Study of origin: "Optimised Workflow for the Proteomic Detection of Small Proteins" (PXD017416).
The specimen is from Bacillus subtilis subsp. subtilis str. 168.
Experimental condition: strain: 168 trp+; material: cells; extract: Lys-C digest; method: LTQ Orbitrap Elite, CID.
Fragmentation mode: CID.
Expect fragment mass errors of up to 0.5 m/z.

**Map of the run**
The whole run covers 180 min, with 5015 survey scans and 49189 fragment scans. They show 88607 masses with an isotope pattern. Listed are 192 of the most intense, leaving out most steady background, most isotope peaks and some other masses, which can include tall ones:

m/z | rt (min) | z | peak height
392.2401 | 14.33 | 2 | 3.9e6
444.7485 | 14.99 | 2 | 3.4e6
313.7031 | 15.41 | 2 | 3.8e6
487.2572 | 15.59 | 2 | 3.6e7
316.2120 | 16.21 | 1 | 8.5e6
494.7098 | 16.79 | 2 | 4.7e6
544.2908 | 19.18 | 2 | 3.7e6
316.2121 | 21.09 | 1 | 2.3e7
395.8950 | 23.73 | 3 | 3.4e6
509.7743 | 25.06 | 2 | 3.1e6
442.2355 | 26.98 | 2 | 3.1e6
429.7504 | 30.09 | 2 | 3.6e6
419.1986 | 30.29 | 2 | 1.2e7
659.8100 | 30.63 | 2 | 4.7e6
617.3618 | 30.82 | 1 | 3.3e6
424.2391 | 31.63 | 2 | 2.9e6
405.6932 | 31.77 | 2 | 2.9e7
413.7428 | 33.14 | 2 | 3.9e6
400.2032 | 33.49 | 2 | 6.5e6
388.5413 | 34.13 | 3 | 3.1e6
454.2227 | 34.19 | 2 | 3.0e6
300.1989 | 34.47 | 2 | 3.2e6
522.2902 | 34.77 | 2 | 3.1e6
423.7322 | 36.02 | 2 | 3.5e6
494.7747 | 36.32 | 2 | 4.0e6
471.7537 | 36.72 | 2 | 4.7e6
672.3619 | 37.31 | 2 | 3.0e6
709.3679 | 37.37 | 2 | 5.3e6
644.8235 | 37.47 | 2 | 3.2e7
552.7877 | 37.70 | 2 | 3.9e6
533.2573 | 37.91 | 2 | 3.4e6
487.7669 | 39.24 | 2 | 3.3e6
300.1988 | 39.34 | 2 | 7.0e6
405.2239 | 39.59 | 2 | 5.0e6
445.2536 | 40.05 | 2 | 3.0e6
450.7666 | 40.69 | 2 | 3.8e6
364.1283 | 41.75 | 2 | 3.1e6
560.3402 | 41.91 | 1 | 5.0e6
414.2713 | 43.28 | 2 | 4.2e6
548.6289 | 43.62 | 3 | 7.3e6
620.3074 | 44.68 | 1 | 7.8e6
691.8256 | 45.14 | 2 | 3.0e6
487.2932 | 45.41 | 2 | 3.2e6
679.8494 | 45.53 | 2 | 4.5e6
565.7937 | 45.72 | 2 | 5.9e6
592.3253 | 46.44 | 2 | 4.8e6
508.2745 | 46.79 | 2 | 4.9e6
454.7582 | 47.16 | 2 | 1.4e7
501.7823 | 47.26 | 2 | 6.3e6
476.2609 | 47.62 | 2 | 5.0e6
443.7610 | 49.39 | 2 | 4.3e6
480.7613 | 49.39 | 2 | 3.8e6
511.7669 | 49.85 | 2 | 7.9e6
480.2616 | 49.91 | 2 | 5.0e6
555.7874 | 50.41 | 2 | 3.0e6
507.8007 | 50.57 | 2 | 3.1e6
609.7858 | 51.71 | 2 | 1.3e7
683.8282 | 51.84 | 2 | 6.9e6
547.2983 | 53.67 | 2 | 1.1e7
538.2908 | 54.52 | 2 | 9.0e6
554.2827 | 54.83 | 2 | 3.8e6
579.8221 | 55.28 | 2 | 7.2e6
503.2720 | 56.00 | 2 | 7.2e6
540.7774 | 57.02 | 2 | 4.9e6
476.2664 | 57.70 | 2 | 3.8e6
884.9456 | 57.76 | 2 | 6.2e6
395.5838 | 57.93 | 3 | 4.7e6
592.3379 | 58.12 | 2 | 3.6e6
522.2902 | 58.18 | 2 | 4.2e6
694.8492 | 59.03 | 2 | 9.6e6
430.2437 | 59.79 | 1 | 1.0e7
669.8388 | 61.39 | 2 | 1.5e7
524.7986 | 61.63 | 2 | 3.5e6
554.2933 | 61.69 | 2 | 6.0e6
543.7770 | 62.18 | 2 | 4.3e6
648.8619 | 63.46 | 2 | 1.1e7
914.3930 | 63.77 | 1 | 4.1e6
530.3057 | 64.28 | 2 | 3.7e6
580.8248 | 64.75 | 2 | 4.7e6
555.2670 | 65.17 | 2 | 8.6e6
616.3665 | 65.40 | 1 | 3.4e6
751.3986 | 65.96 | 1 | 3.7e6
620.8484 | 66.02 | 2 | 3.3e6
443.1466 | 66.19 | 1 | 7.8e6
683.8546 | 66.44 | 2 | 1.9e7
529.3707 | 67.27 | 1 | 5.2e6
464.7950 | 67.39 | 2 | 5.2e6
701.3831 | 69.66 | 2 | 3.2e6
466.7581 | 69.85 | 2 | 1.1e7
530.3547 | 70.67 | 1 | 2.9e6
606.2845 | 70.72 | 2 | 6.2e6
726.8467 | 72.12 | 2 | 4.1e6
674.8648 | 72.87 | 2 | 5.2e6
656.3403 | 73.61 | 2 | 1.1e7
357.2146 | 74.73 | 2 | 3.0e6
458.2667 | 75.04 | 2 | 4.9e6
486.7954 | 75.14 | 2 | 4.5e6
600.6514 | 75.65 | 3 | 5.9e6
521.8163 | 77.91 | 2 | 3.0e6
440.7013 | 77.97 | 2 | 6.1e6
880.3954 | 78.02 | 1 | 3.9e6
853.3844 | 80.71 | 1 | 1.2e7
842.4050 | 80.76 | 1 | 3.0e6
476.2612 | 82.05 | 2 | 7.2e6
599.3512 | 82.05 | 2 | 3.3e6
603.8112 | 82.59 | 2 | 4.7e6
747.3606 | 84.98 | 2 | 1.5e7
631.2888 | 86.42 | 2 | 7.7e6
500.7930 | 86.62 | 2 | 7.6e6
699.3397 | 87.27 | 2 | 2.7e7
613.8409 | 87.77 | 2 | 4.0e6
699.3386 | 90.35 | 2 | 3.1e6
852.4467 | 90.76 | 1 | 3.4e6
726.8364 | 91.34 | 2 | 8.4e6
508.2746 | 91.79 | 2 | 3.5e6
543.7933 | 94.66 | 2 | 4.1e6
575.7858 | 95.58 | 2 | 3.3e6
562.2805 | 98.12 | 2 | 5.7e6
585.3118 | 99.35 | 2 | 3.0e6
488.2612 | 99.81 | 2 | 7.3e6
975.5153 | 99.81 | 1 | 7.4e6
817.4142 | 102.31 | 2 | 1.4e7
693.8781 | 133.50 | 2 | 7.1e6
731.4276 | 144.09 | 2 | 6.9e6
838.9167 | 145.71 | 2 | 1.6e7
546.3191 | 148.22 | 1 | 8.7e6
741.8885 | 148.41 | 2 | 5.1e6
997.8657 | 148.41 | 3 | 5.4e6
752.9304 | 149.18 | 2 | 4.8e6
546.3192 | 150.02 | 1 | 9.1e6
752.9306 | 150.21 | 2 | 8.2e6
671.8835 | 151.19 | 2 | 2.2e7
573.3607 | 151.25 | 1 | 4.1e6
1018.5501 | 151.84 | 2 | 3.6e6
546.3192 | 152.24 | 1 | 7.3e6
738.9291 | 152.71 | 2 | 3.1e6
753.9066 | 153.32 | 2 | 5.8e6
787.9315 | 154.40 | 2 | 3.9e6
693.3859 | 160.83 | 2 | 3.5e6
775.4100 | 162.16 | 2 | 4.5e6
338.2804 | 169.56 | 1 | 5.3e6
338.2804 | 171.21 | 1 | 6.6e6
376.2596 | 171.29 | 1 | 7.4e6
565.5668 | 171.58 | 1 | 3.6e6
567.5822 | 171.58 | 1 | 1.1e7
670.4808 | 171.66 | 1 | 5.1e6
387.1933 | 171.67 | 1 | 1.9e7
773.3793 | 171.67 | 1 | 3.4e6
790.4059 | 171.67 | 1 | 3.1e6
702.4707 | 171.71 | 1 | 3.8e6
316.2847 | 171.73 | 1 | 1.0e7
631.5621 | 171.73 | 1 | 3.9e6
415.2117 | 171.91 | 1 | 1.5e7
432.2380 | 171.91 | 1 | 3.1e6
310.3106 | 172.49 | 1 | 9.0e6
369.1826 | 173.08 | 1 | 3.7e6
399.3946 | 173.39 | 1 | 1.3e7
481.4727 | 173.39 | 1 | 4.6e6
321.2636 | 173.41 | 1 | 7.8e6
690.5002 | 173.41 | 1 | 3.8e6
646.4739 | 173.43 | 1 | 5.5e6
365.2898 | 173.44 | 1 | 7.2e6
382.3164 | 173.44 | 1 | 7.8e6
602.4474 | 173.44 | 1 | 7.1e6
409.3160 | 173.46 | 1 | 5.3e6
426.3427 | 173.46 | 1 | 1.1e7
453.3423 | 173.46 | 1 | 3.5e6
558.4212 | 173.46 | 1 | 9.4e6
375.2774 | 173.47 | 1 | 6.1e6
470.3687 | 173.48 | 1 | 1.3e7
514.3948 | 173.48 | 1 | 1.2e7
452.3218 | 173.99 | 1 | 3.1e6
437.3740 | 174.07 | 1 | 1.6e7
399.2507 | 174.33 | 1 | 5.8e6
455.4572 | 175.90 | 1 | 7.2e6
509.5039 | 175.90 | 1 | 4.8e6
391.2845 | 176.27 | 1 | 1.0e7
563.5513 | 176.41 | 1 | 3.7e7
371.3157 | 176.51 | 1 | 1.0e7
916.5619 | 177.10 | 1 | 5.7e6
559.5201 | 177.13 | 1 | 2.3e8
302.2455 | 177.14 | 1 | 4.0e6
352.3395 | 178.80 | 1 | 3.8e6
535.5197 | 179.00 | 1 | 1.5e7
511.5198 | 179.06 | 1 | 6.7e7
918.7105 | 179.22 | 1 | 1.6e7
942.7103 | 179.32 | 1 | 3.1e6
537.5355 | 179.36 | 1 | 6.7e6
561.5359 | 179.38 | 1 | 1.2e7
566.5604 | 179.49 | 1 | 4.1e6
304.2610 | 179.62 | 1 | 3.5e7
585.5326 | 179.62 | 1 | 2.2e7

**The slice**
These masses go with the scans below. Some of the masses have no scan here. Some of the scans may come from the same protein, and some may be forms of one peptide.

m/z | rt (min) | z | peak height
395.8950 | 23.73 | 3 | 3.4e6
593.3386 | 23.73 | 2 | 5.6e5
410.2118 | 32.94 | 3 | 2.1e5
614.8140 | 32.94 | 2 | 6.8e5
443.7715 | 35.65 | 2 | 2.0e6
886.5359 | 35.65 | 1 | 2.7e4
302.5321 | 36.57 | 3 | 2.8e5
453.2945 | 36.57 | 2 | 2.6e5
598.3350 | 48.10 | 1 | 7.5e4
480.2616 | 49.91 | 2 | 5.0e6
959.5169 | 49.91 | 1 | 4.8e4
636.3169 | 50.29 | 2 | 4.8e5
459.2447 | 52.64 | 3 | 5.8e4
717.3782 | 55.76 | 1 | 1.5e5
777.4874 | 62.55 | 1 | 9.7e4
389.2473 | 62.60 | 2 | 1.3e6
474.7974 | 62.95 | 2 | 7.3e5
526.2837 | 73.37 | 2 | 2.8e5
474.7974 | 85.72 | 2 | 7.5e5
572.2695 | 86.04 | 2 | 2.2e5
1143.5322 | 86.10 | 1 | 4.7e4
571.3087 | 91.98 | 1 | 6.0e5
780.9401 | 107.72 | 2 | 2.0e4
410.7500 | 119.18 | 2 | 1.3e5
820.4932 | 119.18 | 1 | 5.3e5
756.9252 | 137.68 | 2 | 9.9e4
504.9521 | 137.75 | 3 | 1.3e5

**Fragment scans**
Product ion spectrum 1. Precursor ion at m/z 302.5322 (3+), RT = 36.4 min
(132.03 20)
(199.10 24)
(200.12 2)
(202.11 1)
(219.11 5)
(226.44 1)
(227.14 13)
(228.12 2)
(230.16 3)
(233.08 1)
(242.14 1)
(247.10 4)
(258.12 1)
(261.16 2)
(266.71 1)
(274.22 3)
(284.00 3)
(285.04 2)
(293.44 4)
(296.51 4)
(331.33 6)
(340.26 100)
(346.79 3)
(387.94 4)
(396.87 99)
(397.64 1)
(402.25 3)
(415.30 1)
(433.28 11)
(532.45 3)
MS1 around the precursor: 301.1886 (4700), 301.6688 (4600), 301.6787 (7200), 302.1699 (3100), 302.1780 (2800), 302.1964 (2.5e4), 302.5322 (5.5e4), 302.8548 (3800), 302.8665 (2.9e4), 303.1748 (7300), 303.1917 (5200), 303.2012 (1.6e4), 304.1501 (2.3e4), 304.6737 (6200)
Fragment matches:
m/z 199.10: a2
m/z 227.14: b2
m/z 340.26: y6^2
m/z 396.87: y7^2
m/z 433.28: y4
m/z 532.45: y5
Likeliest peptide: ILFVGTKK (confidence 98%)
Protein: Small ribosomal subunit protein uS2 (rpsB, P21464)

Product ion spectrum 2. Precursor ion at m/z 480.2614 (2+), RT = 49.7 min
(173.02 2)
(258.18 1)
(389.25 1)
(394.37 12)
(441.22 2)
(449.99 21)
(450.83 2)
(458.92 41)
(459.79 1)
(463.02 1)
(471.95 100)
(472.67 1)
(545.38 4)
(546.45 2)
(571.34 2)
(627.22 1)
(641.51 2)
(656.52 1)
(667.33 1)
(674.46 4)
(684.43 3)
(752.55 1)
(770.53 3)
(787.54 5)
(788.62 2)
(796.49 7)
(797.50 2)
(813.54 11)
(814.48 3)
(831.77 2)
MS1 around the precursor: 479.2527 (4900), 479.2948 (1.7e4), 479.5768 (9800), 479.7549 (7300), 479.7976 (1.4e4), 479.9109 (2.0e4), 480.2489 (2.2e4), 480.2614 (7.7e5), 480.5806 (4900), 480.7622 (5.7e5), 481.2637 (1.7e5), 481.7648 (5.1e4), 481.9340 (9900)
Fragment matches:
m/z 389.25: y3
m/z 394.37: y6^2
m/z 545.38: y4
m/z 571.34: b4
m/z 674.46: y5
m/z 684.43: b5
m/z 770.53: y6-17
m/z 787.54: y6
m/z 788.62: y6 iso1
m/z 796.49: b6-17
m/z 797.50: b6-17 iso1
m/z 813.54: b6
m/z 814.48: b6 iso1
Likeliest peptide: [Carbamyl]-ELERLEK (confidence 90%)
Protein: Small ribosomal subunit protein uS2 (rpsB, P21464) (or a close relative)

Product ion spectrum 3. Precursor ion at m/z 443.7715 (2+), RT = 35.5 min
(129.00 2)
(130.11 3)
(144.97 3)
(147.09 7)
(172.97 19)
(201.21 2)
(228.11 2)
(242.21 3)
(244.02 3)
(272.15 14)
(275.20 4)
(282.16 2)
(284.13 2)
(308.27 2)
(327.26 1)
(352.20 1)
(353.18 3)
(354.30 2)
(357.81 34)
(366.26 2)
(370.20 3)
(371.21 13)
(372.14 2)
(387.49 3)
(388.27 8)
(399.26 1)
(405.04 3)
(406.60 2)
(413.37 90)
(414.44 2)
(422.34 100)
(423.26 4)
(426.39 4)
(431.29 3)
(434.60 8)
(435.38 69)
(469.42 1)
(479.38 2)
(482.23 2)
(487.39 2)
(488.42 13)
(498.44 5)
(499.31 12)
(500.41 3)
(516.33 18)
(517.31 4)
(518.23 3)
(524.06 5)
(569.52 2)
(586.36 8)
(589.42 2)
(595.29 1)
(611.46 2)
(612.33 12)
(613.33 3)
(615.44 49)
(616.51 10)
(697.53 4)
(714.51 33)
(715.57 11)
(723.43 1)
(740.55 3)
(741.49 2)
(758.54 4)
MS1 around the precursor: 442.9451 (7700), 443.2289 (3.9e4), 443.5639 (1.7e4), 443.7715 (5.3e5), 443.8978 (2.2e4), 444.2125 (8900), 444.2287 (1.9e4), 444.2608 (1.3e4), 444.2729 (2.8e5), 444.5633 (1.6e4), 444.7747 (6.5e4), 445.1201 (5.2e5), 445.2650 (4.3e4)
Fragment matches:
m/z 130.11: y1-17
m/z 144.97: a1
m/z 147.09: y1
m/z 172.97: b1
m/z 272.15: b2
m/z 275.20: y2
m/z 353.18: b3-18
m/z 357.81: y6^2
m/z 371.21: b3
m/z 372.14: b3 iso1
m/z 388.27: y3
m/z 434.60: precursor-18^2
m/z 482.23: b4-17
m/z 499.31: b4 or y4-17
m/z 516.33: y4
m/z 517.31: y4 iso1
m/z 612.33: b5
m/z 613.33: b5 iso1
m/z 615.44: y5
m/z 616.51: y5 iso1
m/z 697.53: y6-17
m/z 714.51: y6
m/z 715.57: y6 iso1
m/z 740.55: b6
Likeliest peptide: [Carbamyl]-EVVQLKK (confidence 90%)
Protein: Small ribosomal subunit protein uS2 (rpsB, P21464)

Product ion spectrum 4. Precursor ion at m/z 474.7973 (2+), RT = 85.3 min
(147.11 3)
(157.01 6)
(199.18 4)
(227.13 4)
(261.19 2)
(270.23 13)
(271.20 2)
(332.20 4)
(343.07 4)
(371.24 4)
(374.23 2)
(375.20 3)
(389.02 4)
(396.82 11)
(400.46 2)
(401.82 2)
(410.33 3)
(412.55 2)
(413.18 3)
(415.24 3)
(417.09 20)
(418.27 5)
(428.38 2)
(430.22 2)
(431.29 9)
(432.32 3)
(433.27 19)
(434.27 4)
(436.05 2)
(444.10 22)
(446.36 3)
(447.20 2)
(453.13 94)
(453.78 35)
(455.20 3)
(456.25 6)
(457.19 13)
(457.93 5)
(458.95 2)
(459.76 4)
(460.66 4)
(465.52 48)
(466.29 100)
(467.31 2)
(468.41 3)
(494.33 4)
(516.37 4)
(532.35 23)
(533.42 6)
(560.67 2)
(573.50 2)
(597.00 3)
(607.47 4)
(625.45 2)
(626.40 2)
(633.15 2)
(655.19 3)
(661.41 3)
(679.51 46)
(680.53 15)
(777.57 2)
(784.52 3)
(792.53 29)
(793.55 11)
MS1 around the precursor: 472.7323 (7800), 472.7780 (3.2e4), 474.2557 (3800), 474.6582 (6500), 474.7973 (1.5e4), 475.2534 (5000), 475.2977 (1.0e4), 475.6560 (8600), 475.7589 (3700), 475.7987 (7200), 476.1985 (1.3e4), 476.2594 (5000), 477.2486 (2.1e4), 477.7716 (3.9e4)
Compared with scan 1, this peptide measures about 43.01 Da heavier. Shared peaks include that scan's y4, y5 and y7^2. Shifted by that mass: that scan's b2 to 270.23.
Fragment matches:
m/z 147.11: y1
m/z 157.01: b1
m/z 270.23: b2
m/z 396.82: y7^2
m/z 415.24: y4-18
m/z 417.09: b3
m/z 418.27: b3 iso1
m/z 433.27: y4
m/z 434.27: y4 iso1
m/z 466.29: precursor-18^2
m/z 516.37: b4
m/z 532.35: y5
m/z 533.42: y5 iso1
m/z 573.50: b5
m/z 661.41: y6-18
m/z 679.51: y6
m/z 680.53: y6 iso1
m/z 784.52: b7-18
m/z 792.53: y7
m/z 793.55: y7 iso1
Likeliest peptide: [Carbamyl]-ILFVGTKK (confidence 85%)
Protein: Small ribosomal subunit protein uS2 (rpsB, P21464)

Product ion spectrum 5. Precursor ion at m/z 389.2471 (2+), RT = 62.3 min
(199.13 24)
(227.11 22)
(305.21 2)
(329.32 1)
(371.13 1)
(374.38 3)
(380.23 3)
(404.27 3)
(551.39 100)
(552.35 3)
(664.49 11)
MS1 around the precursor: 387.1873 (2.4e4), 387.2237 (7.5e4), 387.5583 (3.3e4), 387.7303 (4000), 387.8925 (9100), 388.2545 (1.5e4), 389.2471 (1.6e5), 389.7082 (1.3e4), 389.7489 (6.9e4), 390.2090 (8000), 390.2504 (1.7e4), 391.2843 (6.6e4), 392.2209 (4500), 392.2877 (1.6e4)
Relative to scan 1, this peptide measures about 128.10 Da lighter. The peaks in common include scan 1's b2. Moved by the same mass: scan 1's y4 to 305.21 (y3 here), y5 to 404.27 (y4 here).
Fragment matches:
m/z 199.13: a2
m/z 227.11: b2
m/z 305.21: y3
m/z 374.38: b3
m/z 380.23: precursor-18^2
m/z 404.27: y4
m/z 551.39: y5
m/z 552.35: y5 iso1
m/z 664.49: y6
Likeliest peptide: ILFVGTK (confidence 99%)
Protein: Small ribosomal subunit protein uS2 (rpsB, P21464)

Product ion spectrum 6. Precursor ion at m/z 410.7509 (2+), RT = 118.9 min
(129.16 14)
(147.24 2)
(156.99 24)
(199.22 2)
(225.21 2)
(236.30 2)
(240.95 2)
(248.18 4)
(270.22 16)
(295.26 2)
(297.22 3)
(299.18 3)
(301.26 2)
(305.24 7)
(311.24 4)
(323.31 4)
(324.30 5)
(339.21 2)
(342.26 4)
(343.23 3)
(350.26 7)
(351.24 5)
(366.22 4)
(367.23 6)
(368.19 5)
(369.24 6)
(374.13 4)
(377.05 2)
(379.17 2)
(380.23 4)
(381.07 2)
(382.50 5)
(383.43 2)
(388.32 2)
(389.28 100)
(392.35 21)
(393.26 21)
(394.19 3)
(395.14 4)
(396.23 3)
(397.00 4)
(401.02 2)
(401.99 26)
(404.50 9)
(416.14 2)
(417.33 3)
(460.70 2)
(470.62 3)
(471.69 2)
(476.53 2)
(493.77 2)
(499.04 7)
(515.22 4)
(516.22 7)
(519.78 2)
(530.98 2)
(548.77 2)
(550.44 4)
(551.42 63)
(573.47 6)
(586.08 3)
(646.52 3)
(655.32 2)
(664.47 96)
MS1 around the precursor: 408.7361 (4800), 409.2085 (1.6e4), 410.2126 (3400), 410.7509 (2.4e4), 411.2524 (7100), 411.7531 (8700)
Against scan 5, this peptide measures about 43.01 Da heavier. Shared peaks include that scan's y3, y4, y5 and y6. Shifted by that mass: that scan's b2 to 270.22, b3 to 417.33.
Fragment matches:
m/z 129.16: a1 or y1-18
m/z 147.24: y1
m/z 156.99: b1
m/z 248.18: y2
m/z 270.22: b2
m/z 305.24: y3
m/z 389.28: a3
m/z 401.99: precursor-18^2
m/z 404.50: y4
m/z 417.33: b3
m/z 551.42: y5
m/z 573.47: b5
m/z 664.47: y6
Likeliest peptide: [Carbamyl]-ILFVGTK (confidence 85%)
Protein: Small ribosomal subunit protein uS2 (rpsB, P21464)

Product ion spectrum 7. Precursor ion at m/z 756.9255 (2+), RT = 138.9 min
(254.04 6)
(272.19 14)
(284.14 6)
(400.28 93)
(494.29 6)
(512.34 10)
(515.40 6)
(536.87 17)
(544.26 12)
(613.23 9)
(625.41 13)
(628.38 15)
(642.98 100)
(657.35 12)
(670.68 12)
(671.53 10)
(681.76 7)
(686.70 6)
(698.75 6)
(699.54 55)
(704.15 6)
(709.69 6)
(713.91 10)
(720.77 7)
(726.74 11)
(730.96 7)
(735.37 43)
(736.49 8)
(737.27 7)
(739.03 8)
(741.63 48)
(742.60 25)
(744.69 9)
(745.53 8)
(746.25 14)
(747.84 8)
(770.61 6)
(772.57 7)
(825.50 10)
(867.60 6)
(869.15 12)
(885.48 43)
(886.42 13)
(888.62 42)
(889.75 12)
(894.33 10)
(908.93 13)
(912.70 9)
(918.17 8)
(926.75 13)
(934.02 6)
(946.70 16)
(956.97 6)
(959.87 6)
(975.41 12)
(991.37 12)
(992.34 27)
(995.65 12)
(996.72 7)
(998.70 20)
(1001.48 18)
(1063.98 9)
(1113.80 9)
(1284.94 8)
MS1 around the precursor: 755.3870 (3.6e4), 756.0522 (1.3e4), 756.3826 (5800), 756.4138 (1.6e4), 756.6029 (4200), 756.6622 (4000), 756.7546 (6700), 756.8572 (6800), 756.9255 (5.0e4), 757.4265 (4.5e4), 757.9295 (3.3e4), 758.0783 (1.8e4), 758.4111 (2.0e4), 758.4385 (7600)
Fragment matches:
m/z 400.28: y3
m/z 494.29: b5-18
m/z 512.34: b5
m/z 515.40: y4
m/z 536.87: y9^2
m/z 625.41: b6
m/z 628.38: y5
m/z 642.98: y11^2
m/z 699.54: y12^2
m/z 741.63: y6
m/z 742.60: y6 iso1
m/z 772.57: b7
m/z 867.60: b8-18
m/z 885.48: b8
m/z 886.42: b8 iso1
m/z 888.62: y7
m/z 889.75: y7 iso1
m/z 998.70: b9
Likeliest peptide: DLPDALFIIDPRK (confidence 99%)
Protein: Small ribosomal subunit protein uS2 (rpsB, P21464)

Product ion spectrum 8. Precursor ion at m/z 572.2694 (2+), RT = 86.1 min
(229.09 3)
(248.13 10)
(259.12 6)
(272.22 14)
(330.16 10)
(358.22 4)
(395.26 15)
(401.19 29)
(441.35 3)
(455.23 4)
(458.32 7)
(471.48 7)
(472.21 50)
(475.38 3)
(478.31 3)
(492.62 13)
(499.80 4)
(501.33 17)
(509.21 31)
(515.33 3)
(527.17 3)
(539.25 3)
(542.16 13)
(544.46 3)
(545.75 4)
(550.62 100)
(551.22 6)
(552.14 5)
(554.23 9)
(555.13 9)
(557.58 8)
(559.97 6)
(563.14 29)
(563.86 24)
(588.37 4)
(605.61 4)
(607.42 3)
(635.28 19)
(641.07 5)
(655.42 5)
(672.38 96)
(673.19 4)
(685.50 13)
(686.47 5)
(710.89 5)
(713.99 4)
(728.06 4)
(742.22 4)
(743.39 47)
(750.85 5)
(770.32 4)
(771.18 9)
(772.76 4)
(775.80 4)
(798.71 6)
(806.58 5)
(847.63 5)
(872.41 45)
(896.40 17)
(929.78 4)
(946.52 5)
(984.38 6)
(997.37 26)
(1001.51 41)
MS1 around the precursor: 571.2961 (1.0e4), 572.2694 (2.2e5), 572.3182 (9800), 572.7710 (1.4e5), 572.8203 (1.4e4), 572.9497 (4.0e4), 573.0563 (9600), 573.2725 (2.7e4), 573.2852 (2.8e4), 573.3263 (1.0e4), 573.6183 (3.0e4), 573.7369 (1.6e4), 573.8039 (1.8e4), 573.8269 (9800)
Fragment matches:
m/z 248.13: y2
m/z 272.22: b2
m/z 395.26: y3
m/z 401.19: b3
m/z 472.21: b4
m/z 501.33: y8^2
m/z 509.21: y4
m/z 563.14: precursor-18^2
m/z 635.28: b5
m/z 655.42: y5-17
m/z 672.38: y5
m/z 673.19: y5 iso1
m/z 743.39: y6
m/z 872.41: y7
m/z 896.40: b7
m/z 984.38: y8-17
m/z 997.37: b8
m/z 1001.51: y8
Likeliest peptide: [Carbamyl]-VEEAYNFTK (confidence 90%)
Protein: Small ribosomal subunit protein uS2 (rpsB, P21464)

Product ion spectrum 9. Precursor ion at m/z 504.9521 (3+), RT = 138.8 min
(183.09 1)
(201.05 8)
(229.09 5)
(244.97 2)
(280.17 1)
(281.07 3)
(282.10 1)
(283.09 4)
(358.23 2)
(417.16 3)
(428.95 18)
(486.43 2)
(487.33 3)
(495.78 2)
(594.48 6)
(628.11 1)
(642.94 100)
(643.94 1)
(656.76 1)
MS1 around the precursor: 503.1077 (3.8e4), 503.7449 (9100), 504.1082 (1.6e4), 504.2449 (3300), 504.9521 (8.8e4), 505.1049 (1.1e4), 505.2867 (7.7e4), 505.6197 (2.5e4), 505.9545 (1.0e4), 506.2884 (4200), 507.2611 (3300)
Fragment matches:
m/z 201.05: a2
m/z 229.09: b2
m/z 428.95: y11^3
m/z 594.48: y10^2
m/z 642.94: y11^2
Likeliest peptide: DLPDALFIIDPRK (confidence 90%)
Protein: Small ribosomal subunit protein uS2 (rpsB, P21464)

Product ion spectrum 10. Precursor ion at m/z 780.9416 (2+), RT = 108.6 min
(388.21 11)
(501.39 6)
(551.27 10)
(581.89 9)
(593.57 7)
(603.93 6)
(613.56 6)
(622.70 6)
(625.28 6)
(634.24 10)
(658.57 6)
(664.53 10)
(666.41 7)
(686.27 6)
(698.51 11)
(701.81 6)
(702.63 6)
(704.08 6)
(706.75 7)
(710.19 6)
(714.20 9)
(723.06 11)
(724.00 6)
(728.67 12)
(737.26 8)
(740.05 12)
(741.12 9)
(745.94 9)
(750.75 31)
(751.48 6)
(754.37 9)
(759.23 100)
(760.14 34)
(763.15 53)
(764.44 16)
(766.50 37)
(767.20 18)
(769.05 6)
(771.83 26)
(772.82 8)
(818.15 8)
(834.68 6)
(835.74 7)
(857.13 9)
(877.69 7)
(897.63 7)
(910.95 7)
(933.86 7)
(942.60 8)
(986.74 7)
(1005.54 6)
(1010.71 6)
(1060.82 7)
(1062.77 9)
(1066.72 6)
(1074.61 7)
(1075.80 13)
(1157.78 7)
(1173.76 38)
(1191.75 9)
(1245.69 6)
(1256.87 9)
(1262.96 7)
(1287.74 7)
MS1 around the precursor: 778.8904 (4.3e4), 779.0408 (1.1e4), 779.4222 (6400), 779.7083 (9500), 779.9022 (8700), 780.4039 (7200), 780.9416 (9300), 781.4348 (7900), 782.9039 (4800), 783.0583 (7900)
Against scan 6, this peptide measures about 740.38 Da heavier. Recurring here: scan 6's y6. Shifted by that mass: scan 6's b1 to 897.63 (b9 here), b2 to 1010.71 (b10 here), b3 to 1157.78 (b11 here).
Fragment matches:
m/z 664.53: y6
m/z 766.50: b8-18
m/z 897.63: b9
m/z 1010.71: b10
m/z 1062.77: y10
m/z 1157.78: b11
m/z 1173.76: y11-18
m/z 1191.75: y11
m/z 1245.69: y12-17
m/z 1256.87: b12
m/z 1262.96: y12
Likeliest peptide: NLAAEGGK[Carbamyl]ILFVGTK (confidence 85%)
Protein: Small ribosomal subunit protein uS2 (rpsB, P21464)

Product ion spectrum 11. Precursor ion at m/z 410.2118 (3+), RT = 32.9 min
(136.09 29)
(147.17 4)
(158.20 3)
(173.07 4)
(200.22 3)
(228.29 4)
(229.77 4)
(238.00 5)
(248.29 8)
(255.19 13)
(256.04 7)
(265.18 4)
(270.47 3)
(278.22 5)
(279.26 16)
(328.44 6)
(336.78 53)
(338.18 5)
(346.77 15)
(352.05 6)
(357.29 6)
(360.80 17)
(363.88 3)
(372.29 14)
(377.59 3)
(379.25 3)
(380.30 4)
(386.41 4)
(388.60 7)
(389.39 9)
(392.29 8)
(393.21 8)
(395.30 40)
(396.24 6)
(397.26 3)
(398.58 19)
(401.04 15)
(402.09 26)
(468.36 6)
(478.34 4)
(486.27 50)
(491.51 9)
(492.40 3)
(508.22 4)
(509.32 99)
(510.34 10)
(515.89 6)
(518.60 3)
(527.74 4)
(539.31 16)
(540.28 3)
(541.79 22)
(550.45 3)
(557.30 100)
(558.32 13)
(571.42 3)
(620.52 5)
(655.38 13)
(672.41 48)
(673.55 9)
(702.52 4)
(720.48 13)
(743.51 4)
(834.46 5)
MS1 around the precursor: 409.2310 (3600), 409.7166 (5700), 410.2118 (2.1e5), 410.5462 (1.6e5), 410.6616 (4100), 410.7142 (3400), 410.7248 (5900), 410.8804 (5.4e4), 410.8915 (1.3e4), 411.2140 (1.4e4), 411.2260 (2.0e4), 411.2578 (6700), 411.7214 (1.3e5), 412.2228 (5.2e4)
Relative to scan 8, the neutral mass is about 85.09 Da heavier. Shared peaks include scan 8's y2, y3, y4, y5 and y6. Moved by the same mass: that scan's b2 to 357.29 (b3 here), b3 to 486.27 (b4 here), b4 to 557.30 (b5 here), b5 to 720.48 (b6 here).
Fragment matches:
m/z 136.09: Y immonium
m/z 147.17: y1
m/z 200.22: a2
m/z 228.29: b2
m/z 248.29: y2
m/z 255.19: y4^2
m/z 279.26: b5^2
m/z 336.78: y5^2
m/z 357.29: b3
m/z 360.80: b6^2
m/z 372.29: y6^2
m/z 395.30: y3
m/z 396.24: y3 iso1
m/z 468.36: b4-18
m/z 486.27: b4
m/z 491.51: b8^2
m/z 509.32: y4
m/z 510.34: y4 iso1
m/z 539.31: b5-18
m/z 541.79: b9^2 or y9-18^2
m/z 557.30: b5
m/z 558.32: b5 iso1
m/z 655.38: y5-17
m/z 672.41: y5
m/z 673.55: y5 iso1
m/z 720.48: b6
m/z 743.51: y6
m/z 834.46: b7
Likeliest peptide: KVEEAYNFTK (confidence 99%)
Protein: Small ribosomal subunit protein uS2 (rpsB, P21464)

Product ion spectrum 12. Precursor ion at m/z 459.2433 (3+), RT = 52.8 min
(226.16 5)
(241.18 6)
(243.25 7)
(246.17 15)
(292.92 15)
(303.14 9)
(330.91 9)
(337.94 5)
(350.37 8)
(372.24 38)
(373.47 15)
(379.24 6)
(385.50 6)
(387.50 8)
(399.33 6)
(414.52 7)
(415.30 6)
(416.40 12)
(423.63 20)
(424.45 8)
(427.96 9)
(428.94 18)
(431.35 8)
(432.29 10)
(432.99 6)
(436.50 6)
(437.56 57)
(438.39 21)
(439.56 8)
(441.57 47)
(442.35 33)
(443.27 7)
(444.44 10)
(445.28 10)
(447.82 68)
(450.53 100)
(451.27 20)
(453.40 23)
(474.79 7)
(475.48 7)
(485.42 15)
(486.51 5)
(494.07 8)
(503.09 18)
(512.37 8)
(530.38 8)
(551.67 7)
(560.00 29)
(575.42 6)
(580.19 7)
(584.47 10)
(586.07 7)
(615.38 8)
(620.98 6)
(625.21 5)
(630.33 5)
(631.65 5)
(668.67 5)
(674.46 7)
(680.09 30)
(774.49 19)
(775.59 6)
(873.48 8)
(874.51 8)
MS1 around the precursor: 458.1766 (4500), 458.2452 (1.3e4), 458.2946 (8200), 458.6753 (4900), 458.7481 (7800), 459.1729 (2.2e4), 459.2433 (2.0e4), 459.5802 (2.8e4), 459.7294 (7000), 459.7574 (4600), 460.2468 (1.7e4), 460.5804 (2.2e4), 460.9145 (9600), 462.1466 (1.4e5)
Fragment matches:
m/z 241.18: b2-17
m/z 243.25: y4^2
m/z 292.92: y5^2
m/z 350.37: y6^2
m/z 372.24: b3 or y3
m/z 437.56: b8-18^2
m/z 453.40: precursor-18^3
m/z 485.42: y4
m/z 486.51: y4 iso1
m/z 503.09: y9^2 or b9^2
m/z 530.38: b5
m/z 560.00: y10^2
m/z 584.47: y5
m/z 615.38: b11^2 or y11-18^2
Likeliest peptide: QENGTFDVLPKK (confidence 99%)
Protein: Small ribosomal subunit protein uS2 (rpsB, P21464)

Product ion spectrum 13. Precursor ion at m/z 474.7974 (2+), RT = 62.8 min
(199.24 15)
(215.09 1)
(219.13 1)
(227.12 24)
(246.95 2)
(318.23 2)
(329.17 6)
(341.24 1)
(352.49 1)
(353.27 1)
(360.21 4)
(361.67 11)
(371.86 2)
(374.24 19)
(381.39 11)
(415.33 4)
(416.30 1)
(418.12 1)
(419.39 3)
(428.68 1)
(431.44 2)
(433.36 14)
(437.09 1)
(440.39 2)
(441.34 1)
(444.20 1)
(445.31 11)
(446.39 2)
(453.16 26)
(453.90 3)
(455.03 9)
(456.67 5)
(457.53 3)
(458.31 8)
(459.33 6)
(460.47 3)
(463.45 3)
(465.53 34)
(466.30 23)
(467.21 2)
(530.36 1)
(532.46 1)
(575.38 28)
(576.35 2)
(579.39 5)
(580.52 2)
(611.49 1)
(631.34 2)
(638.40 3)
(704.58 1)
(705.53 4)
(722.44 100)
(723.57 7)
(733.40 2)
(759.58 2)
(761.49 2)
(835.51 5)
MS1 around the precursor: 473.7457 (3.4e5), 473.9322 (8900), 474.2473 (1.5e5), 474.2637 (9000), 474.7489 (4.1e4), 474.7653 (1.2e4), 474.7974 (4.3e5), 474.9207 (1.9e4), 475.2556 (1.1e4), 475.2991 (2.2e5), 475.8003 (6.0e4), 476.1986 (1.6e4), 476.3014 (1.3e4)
Compared with scan 1, the neutral mass is about 43.01 Da heavier. Recurring here: that scan's b2. Shifted by that mass, divided by the ion's charge: that scan's y5 to 575.38, y6^2 to 361.67.
Fragment matches:
m/z 199.24: a2
m/z 227.12: b2
m/z 318.23: y2
m/z 361.67: y6^2
m/z 374.24: b3
m/z 419.39: y3
m/z 445.31: a4
m/z 458.31: y4-18
m/z 465.53: precursor-18^2
m/z 530.36: b5
m/z 575.38: y5
m/z 576.35: y5 iso1
m/z 631.34: b6
m/z 722.44: y6
m/z 723.57: y6 iso1
m/z 835.51: y7
Likeliest peptide: ILFVGTK[Carbamyl]K (confidence 75%); alternatively ILFVGTKK[Carbamyl] (confidence 15%)
Protein: Small ribosomal subunit protein uS2 (rpsB, P21464)

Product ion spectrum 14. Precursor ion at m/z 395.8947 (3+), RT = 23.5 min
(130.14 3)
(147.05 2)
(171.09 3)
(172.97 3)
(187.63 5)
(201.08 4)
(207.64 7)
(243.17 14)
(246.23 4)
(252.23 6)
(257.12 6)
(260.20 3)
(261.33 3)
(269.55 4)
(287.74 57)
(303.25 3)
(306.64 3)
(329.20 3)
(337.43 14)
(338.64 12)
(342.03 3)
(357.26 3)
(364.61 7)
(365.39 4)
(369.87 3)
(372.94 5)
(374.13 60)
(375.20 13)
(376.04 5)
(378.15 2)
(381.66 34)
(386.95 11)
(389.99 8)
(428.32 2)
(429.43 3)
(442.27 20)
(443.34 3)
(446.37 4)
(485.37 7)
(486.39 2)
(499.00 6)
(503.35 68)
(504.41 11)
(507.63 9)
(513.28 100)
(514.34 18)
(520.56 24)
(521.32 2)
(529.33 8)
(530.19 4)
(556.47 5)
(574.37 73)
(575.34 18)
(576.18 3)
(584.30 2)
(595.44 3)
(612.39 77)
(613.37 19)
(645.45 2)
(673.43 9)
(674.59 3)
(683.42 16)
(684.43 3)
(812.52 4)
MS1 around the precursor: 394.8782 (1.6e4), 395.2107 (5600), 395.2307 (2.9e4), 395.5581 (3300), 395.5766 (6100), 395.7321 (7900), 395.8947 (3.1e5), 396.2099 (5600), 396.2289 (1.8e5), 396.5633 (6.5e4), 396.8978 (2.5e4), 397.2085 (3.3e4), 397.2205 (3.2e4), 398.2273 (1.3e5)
Fragment matches:
m/z 130.14: y1-17
m/z 147.05: y1
m/z 287.74: y5^2
m/z 303.25: y2
m/z 329.20: b2
m/z 337.43: y6^2
m/z 357.26: y3-17
m/z 372.94: y7^2
m/z 374.13: y3
m/z 375.20: y3 iso1
m/z 429.43: y8^2
m/z 442.27: b3 or b8^2
m/z 503.35: y4
m/z 504.41: y4 iso1
m/z 507.63: y9^2
m/z 513.28: b4
m/z 514.34: b4 iso1
m/z 520.56: b9^2
m/z 574.37: y5
m/z 575.34: y5 iso1
m/z 612.39: b5
m/z 613.37: b5 iso1
m/z 673.43: y6
m/z 674.59: y6 iso1
m/z 683.42: b6
m/z 684.43: b6 iso1
m/z 812.52: b7
Likeliest peptide: [Carbamyl]-ERIAVAEARK (confidence 90%)
Protein: Small ribosomal subunit protein uS2 (rpsB, P21464)

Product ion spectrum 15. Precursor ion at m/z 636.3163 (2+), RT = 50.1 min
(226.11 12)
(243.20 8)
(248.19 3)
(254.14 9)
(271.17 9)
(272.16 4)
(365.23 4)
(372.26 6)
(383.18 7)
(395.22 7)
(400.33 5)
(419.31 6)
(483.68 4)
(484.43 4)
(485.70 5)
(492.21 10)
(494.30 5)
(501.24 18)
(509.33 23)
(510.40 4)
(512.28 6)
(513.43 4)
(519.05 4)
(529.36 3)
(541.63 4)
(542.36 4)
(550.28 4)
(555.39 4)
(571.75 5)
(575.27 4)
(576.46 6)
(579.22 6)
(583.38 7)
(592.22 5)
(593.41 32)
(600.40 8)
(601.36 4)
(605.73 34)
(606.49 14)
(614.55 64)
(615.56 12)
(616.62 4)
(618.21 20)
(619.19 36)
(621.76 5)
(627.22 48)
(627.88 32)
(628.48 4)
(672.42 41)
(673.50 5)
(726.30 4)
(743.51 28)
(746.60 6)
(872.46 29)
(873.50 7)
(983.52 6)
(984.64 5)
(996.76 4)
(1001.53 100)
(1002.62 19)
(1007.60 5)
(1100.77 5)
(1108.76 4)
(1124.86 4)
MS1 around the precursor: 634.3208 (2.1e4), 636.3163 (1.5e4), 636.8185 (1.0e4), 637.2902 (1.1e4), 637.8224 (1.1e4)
Relative to scan 11, this peptide measures about 43.00 Da heavier. The peaks in common include that scan's y2, y3, y4, y5 and y6. Moved by the same mass: scan 11's b2 to 271.17, b3 to 400.33, b4 to 529.36, b5 to 600.40.
Fragment matches:
m/z 243.20: a2
m/z 248.19: y2
m/z 254.14: b2-17
m/z 271.17: b2
m/z 383.18: b3-17
m/z 395.22: y3
m/z 400.33: b3
m/z 492.21: y4-17 or y8-18^2
m/z 501.24: a4 or y8^2
m/z 509.33: y4
m/z 510.40: y4 iso1
m/z 512.28: b4-17
m/z 529.36: b4
m/z 583.38: b5-17
m/z 600.40: b5
m/z 601.36: b5 iso1
m/z 627.22: precursor-18^2
m/z 672.42: y5
m/z 673.50: y5 iso1
m/z 743.51: y6
m/z 872.46: y7
m/z 873.50: y7 iso1
m/z 983.52: y8-18
m/z 984.64: y8-18 iso1
m/z 1001.53: y8
m/z 1002.62: y8 iso1
m/z 1007.60: b8-17
Likeliest peptide: [Carbamyl]-KVEEAYNFTK (confidence 75%); alternatively K[Carbamyl]VEEAYNFTK (confidence 10%)
Protein: Small ribosomal subunit protein uS2 (rpsB, P21464)

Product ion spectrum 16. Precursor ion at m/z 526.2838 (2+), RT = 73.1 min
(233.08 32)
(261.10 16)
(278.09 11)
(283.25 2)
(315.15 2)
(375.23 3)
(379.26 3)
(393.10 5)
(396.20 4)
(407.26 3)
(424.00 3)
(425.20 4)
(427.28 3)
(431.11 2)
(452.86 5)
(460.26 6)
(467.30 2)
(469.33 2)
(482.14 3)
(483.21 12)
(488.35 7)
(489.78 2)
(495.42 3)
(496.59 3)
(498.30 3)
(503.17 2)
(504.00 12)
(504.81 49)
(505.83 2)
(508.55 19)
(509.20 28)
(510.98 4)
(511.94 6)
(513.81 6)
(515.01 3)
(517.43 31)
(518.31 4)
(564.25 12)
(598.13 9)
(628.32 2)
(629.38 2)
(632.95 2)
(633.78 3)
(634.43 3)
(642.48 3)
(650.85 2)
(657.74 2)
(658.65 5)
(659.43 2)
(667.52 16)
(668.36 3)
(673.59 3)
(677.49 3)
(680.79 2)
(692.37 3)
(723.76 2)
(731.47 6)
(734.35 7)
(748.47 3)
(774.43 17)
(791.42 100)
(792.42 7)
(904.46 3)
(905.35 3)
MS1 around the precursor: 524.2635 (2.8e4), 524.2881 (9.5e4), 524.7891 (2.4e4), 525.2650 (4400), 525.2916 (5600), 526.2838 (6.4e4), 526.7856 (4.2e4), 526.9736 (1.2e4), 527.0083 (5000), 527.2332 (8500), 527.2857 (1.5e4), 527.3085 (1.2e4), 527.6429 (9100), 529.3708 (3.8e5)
Fragment matches:
m/z 233.08: a2
m/z 261.10: b2
m/z 278.09: y2
m/z 393.10: y3
m/z 460.26: a5
m/z 488.35: b5
m/z 517.43: precursor-18^2
m/z 564.25: y4
m/z 734.35: y6
m/z 774.43: b7
m/z 791.42: y7
m/z 792.42: y7 iso1
m/z 904.46: y8
Likeliest peptide: FLGGIK[Carbamyl]DMK (confidence 90%)
Protein: Small ribosomal subunit protein uS2 (rpsB, P21464)

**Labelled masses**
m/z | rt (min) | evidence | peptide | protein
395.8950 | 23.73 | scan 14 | [Carbamyl]-ERIAVAEARK | rpsB
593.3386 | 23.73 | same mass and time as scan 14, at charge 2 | [Carbamyl]-ERIAVAEARK | rpsB
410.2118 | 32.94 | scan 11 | KVEEAYNFTK | rpsB
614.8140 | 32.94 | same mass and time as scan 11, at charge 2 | KVEEAYNFTK | rpsB
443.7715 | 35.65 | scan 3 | [Carbamyl]-EVVQLKK | rpsB
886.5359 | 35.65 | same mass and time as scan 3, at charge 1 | [Carbamyl]-EVVQLKK | rpsB
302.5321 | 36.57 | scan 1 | ILFVGTKK | rpsB
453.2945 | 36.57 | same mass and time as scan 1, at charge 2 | ILFVGTKK | rpsB
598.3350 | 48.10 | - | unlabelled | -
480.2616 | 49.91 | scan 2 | [Carbamyl]-ELERLEK | rpsB (or a close relative)
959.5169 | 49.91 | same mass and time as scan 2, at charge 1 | [Carbamyl]-ELERLEK | rpsB (or a close relative)
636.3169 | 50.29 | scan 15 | [Carbamyl]-KVEEAYNFTK (site uncertain) | rpsB
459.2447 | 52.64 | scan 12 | QENGTFDVLPKK | rpsB
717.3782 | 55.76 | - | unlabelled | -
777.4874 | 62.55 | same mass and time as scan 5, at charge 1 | ILFVGTK | rpsB
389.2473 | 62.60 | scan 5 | ILFVGTK | rpsB
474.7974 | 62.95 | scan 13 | ILFVGTK[Carbamyl]K (site uncertain) | rpsB
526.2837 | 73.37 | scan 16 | FLGGIK[Carbamyl]DMK | rpsB
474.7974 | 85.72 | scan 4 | [Carbamyl]-ILFVGTKK | rpsB
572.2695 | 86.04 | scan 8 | [Carbamyl]-VEEAYNFTK | rpsB
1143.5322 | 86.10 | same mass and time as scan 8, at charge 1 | [Carbamyl]-VEEAYNFTK | rpsB
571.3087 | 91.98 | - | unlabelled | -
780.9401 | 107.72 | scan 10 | NLAAEGGK[Carbamyl]ILFVGTK | rpsB
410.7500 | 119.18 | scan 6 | [Carbamyl]-ILFVGTK | rpsB
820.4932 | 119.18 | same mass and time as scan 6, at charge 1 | [Carbamyl]-ILFVGTK | rpsB
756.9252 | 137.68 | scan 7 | DLPDALFIIDPRK | rpsB
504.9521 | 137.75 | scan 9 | DLPDALFIIDPRK | rpsB

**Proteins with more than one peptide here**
- Scans 1, 2, 3, 4, 5, 6, 7, 8, 9, 10, 11, 12, 13, 14, 15 and 16: 11 peptides of Small ribosomal subunit protein uS2 (rpsB, P21464). These scans cover residues 49-74 and 121-178 of its 246 residues. 1 of the peptides could also come from a close relative.